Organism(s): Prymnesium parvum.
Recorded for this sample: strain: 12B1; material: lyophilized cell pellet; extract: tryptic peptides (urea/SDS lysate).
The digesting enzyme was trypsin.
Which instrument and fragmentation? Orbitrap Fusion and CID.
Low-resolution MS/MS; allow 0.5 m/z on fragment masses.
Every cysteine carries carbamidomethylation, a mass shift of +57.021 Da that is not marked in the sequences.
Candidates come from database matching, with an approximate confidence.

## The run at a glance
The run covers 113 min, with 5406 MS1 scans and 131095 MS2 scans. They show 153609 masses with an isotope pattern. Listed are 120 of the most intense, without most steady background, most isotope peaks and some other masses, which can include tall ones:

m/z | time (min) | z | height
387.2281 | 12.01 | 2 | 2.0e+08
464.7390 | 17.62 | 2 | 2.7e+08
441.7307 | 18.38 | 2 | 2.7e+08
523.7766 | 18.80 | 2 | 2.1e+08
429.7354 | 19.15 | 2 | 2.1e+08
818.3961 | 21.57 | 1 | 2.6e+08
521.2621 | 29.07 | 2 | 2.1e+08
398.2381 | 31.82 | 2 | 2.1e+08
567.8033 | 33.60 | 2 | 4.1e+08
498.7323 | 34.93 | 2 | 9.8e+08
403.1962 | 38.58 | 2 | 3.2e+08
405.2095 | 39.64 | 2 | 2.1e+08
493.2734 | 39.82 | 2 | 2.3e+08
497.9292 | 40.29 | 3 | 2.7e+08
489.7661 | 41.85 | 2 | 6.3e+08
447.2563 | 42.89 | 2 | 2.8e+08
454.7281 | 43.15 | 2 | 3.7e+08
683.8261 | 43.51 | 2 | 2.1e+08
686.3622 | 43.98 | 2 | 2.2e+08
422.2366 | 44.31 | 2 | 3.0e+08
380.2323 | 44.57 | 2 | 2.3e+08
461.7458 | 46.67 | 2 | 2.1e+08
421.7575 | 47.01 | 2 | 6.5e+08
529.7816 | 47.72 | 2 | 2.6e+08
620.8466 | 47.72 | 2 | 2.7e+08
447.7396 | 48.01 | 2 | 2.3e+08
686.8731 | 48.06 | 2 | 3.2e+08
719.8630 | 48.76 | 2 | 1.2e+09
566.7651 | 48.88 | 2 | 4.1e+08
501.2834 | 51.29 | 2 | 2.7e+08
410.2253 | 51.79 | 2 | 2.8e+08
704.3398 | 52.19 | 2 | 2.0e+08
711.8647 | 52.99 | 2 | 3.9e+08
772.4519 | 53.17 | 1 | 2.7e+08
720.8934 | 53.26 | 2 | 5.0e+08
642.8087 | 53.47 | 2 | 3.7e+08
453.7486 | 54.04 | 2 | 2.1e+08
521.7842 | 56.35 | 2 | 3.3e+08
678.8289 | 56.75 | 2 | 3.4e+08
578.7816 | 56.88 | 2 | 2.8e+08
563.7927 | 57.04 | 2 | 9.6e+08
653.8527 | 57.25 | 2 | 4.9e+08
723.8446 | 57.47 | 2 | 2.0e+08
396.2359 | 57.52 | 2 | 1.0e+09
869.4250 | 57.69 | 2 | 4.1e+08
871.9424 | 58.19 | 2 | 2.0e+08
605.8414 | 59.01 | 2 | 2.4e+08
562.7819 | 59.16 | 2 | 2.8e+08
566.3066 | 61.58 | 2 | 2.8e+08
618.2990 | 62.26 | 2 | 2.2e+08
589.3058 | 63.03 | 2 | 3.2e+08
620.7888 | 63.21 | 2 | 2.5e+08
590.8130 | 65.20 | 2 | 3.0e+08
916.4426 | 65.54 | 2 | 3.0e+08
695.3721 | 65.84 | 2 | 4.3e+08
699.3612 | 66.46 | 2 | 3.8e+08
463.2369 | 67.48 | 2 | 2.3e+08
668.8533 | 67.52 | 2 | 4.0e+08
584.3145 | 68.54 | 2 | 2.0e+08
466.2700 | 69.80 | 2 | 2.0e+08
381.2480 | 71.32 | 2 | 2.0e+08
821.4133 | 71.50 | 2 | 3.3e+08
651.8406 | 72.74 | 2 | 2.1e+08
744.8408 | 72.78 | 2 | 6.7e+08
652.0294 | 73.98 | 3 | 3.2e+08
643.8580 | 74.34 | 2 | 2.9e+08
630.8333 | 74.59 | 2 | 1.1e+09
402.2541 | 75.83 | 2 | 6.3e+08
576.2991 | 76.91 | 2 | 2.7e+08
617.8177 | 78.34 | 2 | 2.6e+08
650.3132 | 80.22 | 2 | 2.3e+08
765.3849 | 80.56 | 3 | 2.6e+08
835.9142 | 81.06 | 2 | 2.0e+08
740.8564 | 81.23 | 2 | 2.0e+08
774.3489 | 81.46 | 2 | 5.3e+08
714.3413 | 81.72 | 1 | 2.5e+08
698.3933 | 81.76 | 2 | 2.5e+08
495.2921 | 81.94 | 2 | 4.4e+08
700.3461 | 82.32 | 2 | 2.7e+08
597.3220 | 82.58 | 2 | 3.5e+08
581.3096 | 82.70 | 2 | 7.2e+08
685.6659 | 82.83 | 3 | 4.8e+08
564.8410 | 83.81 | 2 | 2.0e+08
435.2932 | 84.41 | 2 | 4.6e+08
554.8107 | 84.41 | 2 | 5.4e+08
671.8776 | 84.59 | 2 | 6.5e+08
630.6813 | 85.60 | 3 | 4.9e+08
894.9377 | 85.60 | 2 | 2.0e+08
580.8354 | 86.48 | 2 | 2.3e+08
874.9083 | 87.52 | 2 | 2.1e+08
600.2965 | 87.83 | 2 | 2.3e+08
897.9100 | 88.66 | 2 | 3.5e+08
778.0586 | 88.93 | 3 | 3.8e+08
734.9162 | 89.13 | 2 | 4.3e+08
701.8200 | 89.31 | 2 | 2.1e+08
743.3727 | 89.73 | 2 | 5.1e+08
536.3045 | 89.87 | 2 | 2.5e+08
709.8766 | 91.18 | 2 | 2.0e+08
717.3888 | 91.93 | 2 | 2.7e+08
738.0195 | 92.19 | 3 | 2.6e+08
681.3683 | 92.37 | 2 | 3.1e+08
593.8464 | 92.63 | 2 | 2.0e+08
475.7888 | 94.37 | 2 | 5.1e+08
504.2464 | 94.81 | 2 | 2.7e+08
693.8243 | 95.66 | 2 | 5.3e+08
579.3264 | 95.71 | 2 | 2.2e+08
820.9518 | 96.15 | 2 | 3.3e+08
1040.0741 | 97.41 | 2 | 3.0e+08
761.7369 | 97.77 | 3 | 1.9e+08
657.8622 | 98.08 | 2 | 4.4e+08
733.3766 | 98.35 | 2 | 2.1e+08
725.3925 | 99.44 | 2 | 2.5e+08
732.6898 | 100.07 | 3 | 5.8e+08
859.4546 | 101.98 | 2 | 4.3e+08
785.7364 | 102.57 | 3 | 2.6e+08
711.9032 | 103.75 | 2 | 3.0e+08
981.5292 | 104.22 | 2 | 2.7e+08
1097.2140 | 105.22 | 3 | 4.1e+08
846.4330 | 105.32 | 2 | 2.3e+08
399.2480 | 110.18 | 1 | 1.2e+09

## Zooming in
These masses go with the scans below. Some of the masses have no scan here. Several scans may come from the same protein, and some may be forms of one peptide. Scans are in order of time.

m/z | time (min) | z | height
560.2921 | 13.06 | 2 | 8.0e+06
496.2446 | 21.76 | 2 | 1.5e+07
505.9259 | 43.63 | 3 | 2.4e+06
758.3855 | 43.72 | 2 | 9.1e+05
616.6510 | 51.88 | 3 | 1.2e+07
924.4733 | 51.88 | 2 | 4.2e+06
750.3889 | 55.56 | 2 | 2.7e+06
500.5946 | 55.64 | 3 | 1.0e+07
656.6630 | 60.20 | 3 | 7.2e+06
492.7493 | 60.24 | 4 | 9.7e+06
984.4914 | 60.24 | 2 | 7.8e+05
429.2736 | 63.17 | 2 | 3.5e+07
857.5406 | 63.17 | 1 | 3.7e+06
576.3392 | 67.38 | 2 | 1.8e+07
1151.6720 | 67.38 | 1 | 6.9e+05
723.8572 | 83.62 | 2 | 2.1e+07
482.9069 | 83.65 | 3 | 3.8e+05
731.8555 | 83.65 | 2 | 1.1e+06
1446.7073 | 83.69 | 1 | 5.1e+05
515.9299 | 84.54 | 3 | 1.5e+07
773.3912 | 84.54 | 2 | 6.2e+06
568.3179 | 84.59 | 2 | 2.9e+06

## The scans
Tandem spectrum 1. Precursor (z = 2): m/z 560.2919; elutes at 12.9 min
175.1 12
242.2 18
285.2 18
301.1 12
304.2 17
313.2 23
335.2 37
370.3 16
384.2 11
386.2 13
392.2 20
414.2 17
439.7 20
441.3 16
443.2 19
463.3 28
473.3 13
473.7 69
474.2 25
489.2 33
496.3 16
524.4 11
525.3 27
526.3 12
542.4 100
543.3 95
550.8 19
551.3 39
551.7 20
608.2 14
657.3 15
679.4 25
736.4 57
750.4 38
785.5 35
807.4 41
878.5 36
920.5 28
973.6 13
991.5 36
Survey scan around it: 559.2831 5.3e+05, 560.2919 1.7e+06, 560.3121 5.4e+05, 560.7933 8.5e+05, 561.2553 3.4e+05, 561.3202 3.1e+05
Peak labels:
ion	m/z
y4	463.3
y6 +TD	679.4
y7 +G	736.4
y8 +A	807.4
y9 +A	878.5
y9++	439.7
y10++ +V	489.2
b3 +AAV	242.2
b4 +A	313.2
b5 +A	384.2
b6 +G	441.3
b7 +T	542.4
b8 +D	657.3
b11 +MGK	973.6
a4	285.2
y11++ or b7-NH3	525.3
precursor-H2O++	551.3
Peptide: AAVAAGTDMGKK, 0.99

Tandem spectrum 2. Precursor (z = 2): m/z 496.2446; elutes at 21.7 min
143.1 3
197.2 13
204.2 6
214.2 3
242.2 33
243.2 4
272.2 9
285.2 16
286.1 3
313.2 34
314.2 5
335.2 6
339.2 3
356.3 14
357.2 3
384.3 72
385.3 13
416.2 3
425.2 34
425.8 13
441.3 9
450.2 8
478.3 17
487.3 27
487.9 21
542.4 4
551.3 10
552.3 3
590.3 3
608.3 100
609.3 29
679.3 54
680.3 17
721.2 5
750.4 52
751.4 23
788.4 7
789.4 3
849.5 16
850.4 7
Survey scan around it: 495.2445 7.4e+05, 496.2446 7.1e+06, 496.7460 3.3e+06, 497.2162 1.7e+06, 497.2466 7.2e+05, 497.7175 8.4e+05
Against scan 1, this peptide measures about 128.09 Da lighter. Recurring here: that scan's b3, b4, b5, b6 and b7. Shifted by that mass: scan 1's y4 to 335.2 (y3 here), y6 to 551.3 (y5 here), y7 to 608.3 (y6 here), y8 to 679.3 (y7 here), y9 to 750.4 (y8 here).
Peak labels:
ion	m/z
y2 +GK	204.2
y3 +M	335.2
y4 +D	450.2
y5 +T	551.3
y6 +G	608.3
y7 +A	679.3
y8 +A	750.4
y9 +V	849.5
y9++	425.2
b2 +AA	143.1
b3 +V	242.2
b4 +A	313.2
b5 +A	384.3
b6 +G	441.3
b7 +T	542.4
b9 +DM	788.4
y6-H2O	590.3
y9-H2O++	416.2
a3	214.2
a4	285.2
a5	356.3
precursor-H2O++	487.3
b5 isotope	385.3
y5 isotope	552.3
y6 isotope	609.3
y7 isotope	680.3
y8 isotope	751.4
b9 isotope	789.4
y9 isotope	850.4
Peptide: AAVAAGTDMGK, 0.99

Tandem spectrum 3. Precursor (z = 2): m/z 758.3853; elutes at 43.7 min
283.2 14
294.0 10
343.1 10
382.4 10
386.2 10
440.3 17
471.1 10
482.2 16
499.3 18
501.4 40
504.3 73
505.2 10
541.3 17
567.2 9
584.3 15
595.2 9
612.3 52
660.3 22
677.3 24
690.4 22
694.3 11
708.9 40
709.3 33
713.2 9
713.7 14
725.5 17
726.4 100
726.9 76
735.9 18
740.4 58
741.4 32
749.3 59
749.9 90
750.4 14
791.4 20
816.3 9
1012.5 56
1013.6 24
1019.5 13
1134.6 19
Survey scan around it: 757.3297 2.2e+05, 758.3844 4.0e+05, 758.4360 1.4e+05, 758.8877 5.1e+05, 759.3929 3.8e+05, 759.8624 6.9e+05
Peak labels:
ion	m/z
y4	504.3
y6 +GE	690.4
y7 +T	791.4
y9 +DI	1019.5
y10 +D	1134.6
y12++ +GK	660.3
y13++ +P	708.9
b4	382.4
b6 +DD	612.3
b7 +I	725.5
b10 +TGE	1012.5
b6-NH3	595.2
a6	584.3
precursor-H2O++	749.3
y4 isotope	505.2
b10 isotope	1013.6
Peptide: VPGKDDITGEPLM(+15.99)K, 0.99

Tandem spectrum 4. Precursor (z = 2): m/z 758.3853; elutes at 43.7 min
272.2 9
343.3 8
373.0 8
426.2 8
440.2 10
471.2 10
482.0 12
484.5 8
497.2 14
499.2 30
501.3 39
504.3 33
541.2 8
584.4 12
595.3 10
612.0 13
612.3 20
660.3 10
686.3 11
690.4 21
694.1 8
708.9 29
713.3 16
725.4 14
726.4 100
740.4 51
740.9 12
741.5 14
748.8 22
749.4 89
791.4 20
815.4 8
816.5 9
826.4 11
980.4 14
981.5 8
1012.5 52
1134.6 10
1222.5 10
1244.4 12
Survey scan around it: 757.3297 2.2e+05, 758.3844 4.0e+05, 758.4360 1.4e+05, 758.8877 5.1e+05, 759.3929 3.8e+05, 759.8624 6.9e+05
The same precursor as scan 3 and at about the same time. The peaks in common include scan 3's b7, b10, y4, y6, y7, y10, y12++ and y13++.
Peak labels:
ion	m/z
y4	504.3
y6 +GE	690.4
y7 +T	791.4
y10 +DDI	1134.6
y12++ +GK	660.3
y13++ +P	708.9
b5	497.2
b6 +D	612.3
b7 +I	725.4
b8 +T	826.4
b10 +GE	1012.5
b12 +PL	1222.5
b12++	612.0
y9-H2O++	501.3
b6-NH3	595.3
a6	584.4
precursor-H2O++	749.4
Peptide: VPGKDDITGEPLM(+15.99)K, 0.99

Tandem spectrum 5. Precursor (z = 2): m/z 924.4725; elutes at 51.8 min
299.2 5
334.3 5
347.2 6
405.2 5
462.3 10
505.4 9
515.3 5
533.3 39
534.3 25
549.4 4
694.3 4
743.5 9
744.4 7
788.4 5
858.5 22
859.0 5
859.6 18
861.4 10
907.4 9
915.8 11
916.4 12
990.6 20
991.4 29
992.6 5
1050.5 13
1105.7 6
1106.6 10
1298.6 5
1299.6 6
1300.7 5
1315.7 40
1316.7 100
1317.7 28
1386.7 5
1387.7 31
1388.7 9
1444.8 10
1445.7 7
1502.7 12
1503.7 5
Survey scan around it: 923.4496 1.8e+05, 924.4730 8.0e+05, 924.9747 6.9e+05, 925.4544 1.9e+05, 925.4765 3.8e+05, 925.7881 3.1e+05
Peak labels:
ion	m/z
y3 +TVK	347.2
y5 +SD	549.4
y9	990.6
y10 +D	1105.7
y12 +PI	1315.7
b3 +KGL	299.2
b5 +YA	533.3
b7 +PI	743.5
b8 +D	858.5
b12	1299.6
y7-NH3	788.4
y12-NH3	1298.6
b5-H2O	515.3
a5	505.4
y4 or b4	462.3
precursor-H2O++	915.8
precursor-NH3++	916.4
b12 isotope	1300.7
Peptide: KGLYAPIDANQQSDTVK, 0.99

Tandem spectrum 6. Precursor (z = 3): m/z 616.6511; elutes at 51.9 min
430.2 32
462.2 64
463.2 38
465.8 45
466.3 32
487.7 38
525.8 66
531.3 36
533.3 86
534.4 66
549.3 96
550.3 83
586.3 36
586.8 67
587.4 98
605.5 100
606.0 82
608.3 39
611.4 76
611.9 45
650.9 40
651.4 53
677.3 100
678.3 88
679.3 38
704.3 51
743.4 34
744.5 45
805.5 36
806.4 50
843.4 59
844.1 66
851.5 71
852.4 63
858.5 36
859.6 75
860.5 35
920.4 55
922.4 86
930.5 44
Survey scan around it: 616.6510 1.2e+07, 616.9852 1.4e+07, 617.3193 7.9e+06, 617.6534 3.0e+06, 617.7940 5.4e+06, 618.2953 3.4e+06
Same neutral mass as scan 5, at another charge and at about the same time. Shared peaks include that scan's b5, b7, b8 and y5.
Peak labels:
ion	m/z
y5	549.3
y6 +Q	677.3
y7 +Q	805.5
b5	533.3
b7 +PI	743.4
b8 +D	858.5
b8++	430.2
b11++ +ANQ	586.8
b16++	851.5
y4 or b4	462.2
Peptide: KGLYAPIDANQQSDTVK, 0.99

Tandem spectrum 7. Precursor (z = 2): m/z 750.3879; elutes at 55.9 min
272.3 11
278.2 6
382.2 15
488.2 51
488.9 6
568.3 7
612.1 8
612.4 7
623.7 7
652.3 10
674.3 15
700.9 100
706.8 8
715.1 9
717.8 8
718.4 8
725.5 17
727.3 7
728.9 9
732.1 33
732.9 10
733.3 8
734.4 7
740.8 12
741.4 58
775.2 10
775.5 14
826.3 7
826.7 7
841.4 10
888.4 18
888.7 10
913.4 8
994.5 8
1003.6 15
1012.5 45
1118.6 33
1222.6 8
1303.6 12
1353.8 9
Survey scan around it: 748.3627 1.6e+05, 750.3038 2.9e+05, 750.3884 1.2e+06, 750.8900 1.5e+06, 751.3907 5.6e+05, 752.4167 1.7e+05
Relative to scan 3, this peptide measures about 15.99 Da lighter. Recurring here: that scan's b4, b6, b7 and b10. Moved by the same mass: that scan's y4 to 488.2, y6 to 674.3, y7 to 775.5, y9 to 1003.6, y10 to 1118.6.
Peak labels:
ion	m/z
y2 +MK	278.2
y4 +PL	488.2
y6 +GE	674.3
y7 +T	775.5
y8 +I	888.4
y9 +D	1003.6
y10 +D	1118.6
y11++ +K	623.7
y12 +G	1303.6
y12++	652.3
y13++ +P	700.9
b4	382.2
b6 +DD	612.4
b7 +I	725.5
b8 +T	826.3
b10 +GE	1012.5
b12 +PL	1222.6
b13 +M	1353.8
b10-H2O	994.5
precursor-H2O++	741.4
Peptide: VPGKDDITGEPLMK, 0.99

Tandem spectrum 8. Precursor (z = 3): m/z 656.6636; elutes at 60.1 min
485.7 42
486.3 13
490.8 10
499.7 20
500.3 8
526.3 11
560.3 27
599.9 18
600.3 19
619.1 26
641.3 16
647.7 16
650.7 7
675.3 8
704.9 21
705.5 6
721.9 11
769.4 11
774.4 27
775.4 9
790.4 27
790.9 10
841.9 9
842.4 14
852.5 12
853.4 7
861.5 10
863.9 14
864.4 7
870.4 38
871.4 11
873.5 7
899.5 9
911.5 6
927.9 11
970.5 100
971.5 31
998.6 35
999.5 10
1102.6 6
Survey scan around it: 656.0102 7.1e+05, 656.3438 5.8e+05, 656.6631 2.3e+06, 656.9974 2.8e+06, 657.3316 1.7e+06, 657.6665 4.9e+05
Peak labels:
ion	m/z
y4	560.3
y5 +D	675.3
y6 +V	774.4
y7 +V	873.5
y8 +P	970.5
y8++	485.7
y12++	721.9
y13++ +H	790.4
y14++ +F	863.9
y15++ +A	899.5
y16++ +G	927.9
y16+++	619.1
b5	526.3
b6 +D	641.3
b7 +Q	769.4
b8 +T	870.4
b9 +K	998.6
b9++	499.7
b12++ +PVV	647.7
b13++ +D	704.9
b16++ +YYS	911.5
b9-H2O++	490.8
y10++ or y15+++	600.3
precursor-H2O+++	650.7
y6 isotope	775.4
b8 isotope	871.4
y8 isotope	971.5
b9 isotope	999.5
Peptide: LGAFHDQTKPVVDYYSK, 0.99

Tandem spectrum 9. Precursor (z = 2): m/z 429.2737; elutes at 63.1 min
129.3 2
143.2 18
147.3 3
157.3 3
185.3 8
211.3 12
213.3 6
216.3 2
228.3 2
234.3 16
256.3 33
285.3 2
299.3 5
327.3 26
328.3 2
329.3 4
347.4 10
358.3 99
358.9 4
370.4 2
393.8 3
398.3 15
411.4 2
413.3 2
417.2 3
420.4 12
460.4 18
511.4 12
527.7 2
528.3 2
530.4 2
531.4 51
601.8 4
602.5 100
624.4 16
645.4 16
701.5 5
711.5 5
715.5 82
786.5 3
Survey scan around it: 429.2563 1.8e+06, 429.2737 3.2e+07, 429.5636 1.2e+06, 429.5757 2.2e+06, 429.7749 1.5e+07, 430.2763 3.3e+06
Peak labels:
ion	m/z
y1 +K	147.3
y2 +S	234.3
y3 +L	347.4
y4 +I	460.4
y5 +A	531.4
y6 +A	602.5
y7 +I	715.5
y7++	358.3
y8 +A	786.5
y8++	393.8
b2 +AA	143.2
b3 +I	256.3
b4 +A	327.3
b5 +A	398.3
b6 +I	511.4
b7 +L	624.4
b8 +S	711.5
y3-H2O	329.3
a3	228.3
a4	299.3
a5	370.4
precursor-H2O++	420.4
Peptide: AAIAAILSK, 0.99

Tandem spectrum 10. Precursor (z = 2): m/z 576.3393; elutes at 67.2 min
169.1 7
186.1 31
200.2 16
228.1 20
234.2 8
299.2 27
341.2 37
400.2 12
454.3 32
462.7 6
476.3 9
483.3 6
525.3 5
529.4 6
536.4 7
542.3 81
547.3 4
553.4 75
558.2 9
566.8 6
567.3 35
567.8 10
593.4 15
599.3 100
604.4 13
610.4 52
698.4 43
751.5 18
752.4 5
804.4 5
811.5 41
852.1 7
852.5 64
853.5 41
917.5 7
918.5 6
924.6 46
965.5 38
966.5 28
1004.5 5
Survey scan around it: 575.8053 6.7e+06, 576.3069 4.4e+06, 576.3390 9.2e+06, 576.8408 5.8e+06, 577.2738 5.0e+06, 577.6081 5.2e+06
Peak labels:
ion	m/z
y6	542.3
y7 +G	599.3
y8 +V	698.4
y9 +L	811.5
y10 +I	924.6
y10++	462.7
b2 +NI	228.1
b3 +I	341.2
b4 +L	454.3
b5 +V	553.4
b6 +G	610.4
b8 +PP	804.4
y2-H2O	186.1
b5-NH3	536.4
b6-NH3	593.4
a2	200.2
precursor-H2O++	567.3
Peptide: NIILVGPPGSGK, 0.99

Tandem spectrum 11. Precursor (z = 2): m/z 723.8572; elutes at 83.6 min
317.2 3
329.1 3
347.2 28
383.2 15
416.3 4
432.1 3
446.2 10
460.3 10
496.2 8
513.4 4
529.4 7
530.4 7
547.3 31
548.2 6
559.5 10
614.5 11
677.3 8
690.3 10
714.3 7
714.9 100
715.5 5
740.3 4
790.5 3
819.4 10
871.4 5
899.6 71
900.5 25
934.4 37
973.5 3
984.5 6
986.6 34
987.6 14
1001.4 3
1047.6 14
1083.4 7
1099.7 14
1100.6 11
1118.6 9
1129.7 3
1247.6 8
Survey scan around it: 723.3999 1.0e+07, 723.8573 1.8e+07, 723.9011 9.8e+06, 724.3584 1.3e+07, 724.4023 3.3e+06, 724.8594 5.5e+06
Peak labels:
ion	m/z
y3 +AEK	347.2
y4 +V	446.2
y5 +L	559.5
y6 +M	690.3
y7 +E	819.4
y8 +D	934.4
y9 +L	1047.6
y10 +A	1118.6
y11 +E	1247.6
b3 +QAE	329.1
b5 +AL	513.4
b9	1001.4
b4-NH3	383.2
b5-NH3	496.2
b7-NH3	740.3
b8-NH3	871.4
b9-NH3	984.5
b10-NH3	1083.4
a9	973.5
precursor-H2O++	714.9
Peptide: QAEALDEMLVAEK, 0.99

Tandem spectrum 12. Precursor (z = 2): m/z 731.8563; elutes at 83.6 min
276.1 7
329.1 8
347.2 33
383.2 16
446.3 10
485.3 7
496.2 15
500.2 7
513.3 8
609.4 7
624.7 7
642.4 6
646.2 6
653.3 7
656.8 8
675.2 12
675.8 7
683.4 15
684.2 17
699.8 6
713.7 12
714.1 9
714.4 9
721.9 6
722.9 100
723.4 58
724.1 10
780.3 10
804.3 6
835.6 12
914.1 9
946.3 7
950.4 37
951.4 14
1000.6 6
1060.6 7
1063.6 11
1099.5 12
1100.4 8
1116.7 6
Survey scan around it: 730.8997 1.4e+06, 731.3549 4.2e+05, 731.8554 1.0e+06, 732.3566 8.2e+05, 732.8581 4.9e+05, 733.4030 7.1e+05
Relative to scan 11, the neutral mass is about 16.00 Da heavier. Recurring here: that scan's b3, b5, y3 and y4. Moved by the same mass: scan 11's y7 to 835.6, y8 to 950.4, y9 to 1063.6.
Peak labels:
ion	m/z
y2 +EK	276.1
y3 +A	347.2
y4 +V	446.3
y7 +EM(+15.99)L	835.6
y8 +D	950.4
y9 +L	1063.6
b3 +QAE	329.1
b5 +AL	513.3
b4-NH3	383.2
b5-NH3	496.2
b10-NH3	1099.5
a5	485.3
precursor-H2O++	722.9
y8 isotope	951.4
b10-NH3 isotope	1100.4
Peptide: QAEALDEM(+15.99)LVAEK, 0.99

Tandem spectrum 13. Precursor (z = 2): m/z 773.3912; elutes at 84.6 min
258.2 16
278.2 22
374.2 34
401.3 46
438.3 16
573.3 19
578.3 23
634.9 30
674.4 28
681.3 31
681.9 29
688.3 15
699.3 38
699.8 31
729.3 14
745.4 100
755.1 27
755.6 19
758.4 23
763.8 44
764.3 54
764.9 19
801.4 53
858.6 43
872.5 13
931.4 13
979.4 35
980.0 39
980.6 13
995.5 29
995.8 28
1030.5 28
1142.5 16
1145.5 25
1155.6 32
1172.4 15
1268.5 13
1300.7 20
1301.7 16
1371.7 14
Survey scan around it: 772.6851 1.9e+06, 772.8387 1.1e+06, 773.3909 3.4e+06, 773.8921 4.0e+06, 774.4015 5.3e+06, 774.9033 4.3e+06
Peak labels:
ion	m/z
y3 +LLR	401.3
y5 +GD	573.3
y6 +T	674.4
y7 +A	745.4
y8 +L	858.6
y9 +H	995.5
y10 +C	1155.6
y10++	578.3
y11++ +L	634.9
b2 +YN	278.2
b5 +LCH	688.3
b6 +L	801.4
b7 +A	872.5
b9 +TG	1030.5
b10 +D	1145.5
b12 +LL	1371.7
b3-NH3	374.2
precursor-H2O++	764.3
Peptide: YNLCHLATGDLLR, 0.99

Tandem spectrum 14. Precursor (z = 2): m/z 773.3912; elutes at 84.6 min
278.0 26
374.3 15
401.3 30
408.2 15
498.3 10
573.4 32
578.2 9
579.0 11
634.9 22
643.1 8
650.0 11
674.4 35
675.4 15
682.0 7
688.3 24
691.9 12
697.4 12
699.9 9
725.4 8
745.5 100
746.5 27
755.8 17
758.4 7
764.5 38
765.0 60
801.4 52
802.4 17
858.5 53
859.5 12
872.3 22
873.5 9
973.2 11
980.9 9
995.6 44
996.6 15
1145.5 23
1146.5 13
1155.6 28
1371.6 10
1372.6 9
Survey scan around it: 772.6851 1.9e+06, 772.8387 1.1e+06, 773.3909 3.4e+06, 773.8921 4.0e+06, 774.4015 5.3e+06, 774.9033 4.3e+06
The same precursor as scan 13 and at about the same time. Shared peaks include scan 13's y5, y6, y7, y8, y9, y10, y10++ and y11++.
Peak labels:
ion	m/z
y3 +LLR	401.3
y5 +GD	573.4
y6 +T	674.4
y7 +A	745.5
y8 +L	858.5
y9 +H	995.6
y10 +C	1155.6
y10++	578.2
y11++ +L	634.9
y12++ +N	691.9
b2 +YN	278.0
b5 +LCH	688.3
b6 +L	801.4
b7 +A	872.3
b10 +TGD	1145.5
b12 +LL	1371.6
b3-NH3	374.3
y4-H2O or y9++	498.3
precursor-H2O++	764.5
y6 isotope	675.4
y7 isotope	746.5
b6 isotope	802.4
y8 isotope	859.5
b7 isotope	873.5
y9 isotope	996.6
b10 isotope	1146.5
b12 isotope	1372.6
Peptide: YNLCHLATGDLLR, 0.99

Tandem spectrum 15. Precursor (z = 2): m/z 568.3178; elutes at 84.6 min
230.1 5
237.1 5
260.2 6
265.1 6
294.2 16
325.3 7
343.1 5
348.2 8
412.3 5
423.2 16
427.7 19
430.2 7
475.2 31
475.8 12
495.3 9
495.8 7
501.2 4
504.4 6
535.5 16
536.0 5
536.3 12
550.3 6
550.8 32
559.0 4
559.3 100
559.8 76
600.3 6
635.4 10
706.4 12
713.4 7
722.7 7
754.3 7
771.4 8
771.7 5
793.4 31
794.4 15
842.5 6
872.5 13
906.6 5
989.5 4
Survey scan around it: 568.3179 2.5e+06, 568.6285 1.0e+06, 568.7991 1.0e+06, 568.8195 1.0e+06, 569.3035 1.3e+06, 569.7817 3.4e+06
Peak labels:
ion	m/z
y2 +FK	294.2
y3 +E	423.2
y4 +I	536.3
y5 +V	635.4
y6 +A	706.4
y7 +S	793.4
y8 +L	906.6
y9++ +T	504.4
b3 +AGT	230.1
b4 +L	343.1
b5 +S	430.2
b6 +A	501.2
b7 +V	600.3
b8 +I	713.4
b9 +E	842.5
y9-H2O++	495.3
b4-H2O	325.3
b5-H2O	412.3
precursor-H2O++	559.3
y7 isotope	794.4
Peptide: AGTLSAVIEFK, 0.99

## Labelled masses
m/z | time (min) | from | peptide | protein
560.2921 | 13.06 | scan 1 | AAVAAGTDMGKK | Adenylate kinase active site lid domain-containing protein (A0AB34IQF8)
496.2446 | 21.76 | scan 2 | AAVAAGTDMGK | Adenylate kinase active site lid domain-containing protein (A0AB34IQF8)
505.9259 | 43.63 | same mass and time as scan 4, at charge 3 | VPGKDDITGEPLM(+15.99)K | Adenylate kinase active site lid domain-containing protein (A0AB34IQF8)
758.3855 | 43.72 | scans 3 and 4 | VPGKDDITGEPLM(+15.99)K | Adenylate kinase active site lid domain-containing protein (A0AB34IQF8)
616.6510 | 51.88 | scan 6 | KGLYAPIDANQQSDTVK | Adenylate kinase active site lid domain-containing protein (A0AB34IQF8)
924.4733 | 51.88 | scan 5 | KGLYAPIDANQQSDTVK | Adenylate kinase active site lid domain-containing protein (A0AB34IQF8)
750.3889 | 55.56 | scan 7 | VPGKDDITGEPLMK | Adenylate kinase active site lid domain-containing protein (A0AB34IQF8)
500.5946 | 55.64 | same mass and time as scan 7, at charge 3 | VPGKDDITGEPLMK | Adenylate kinase active site lid domain-containing protein (A0AB34IQF8)
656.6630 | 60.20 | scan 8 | LGAFHDQTKPVVDYYSK | Adenylate kinase active site lid domain-containing protein (A0AB34IQF8)
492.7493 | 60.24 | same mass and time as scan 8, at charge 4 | LGAFHDQTKPVVDYYSK | Adenylate kinase active site lid domain-containing protein (A0AB34IQF8)
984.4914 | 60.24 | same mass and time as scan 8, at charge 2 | LGAFHDQTKPVVDYYSK | Adenylate kinase active site lid domain-containing protein (A0AB34IQF8)
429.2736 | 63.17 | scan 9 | AAIAAILSK | Adenylate kinase active site lid domain-containing protein (A0AB34IQF8)
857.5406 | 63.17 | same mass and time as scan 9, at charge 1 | AAIAAILSK | Adenylate kinase active site lid domain-containing protein (A0AB34IQF8)
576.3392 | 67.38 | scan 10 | NIILVGPPGSGK | Adenylate kinase active site lid domain-containing protein (A0AB34IQF8)
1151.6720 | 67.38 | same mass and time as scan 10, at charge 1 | NIILVGPPGSGK | Adenylate kinase active site lid domain-containing protein (A0AB34IQF8)
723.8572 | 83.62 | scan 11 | QAEALDEMLVAEK | Adenylate kinase active site lid domain-containing protein (A0AB34IQF8)
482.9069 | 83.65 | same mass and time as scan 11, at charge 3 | QAEALDEMLVAEK | Adenylate kinase active site lid domain-containing protein (A0AB34IQF8)
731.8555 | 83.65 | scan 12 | QAEALDEM(+15.99)LVAEK | Adenylate kinase active site lid domain-containing protein (A0AB34IQF8)
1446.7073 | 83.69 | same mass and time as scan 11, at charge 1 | QAEALDEMLVAEK | Adenylate kinase active site lid domain-containing protein (A0AB34IQF8)
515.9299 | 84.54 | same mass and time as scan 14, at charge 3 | YNLCHLATGDLLR | Adenylate kinase active site lid domain-containing protein (A0AB34IQF8)
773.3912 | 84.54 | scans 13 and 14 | YNLCHLATGDLLR | Adenylate kinase active site lid domain-containing protein (A0AB34IQF8)
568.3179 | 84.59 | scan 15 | AGTLSAVIEFK | Adenylate kinase active site lid domain-containing protein (A0AB34IQF8)

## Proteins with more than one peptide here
- Scans 1, 2, 3, 4, 5, 6, 7, 8, 9, 10, 11, 12, 13, 14 and 15: 10 peptides of Adenylate kinase active site lid domain-containing protein (AB1Y20_012175, A0AB34IQF8). These scans cover residues 16-27, 38-62, 106-129, 161-174 and 187-229 of its 229 residues.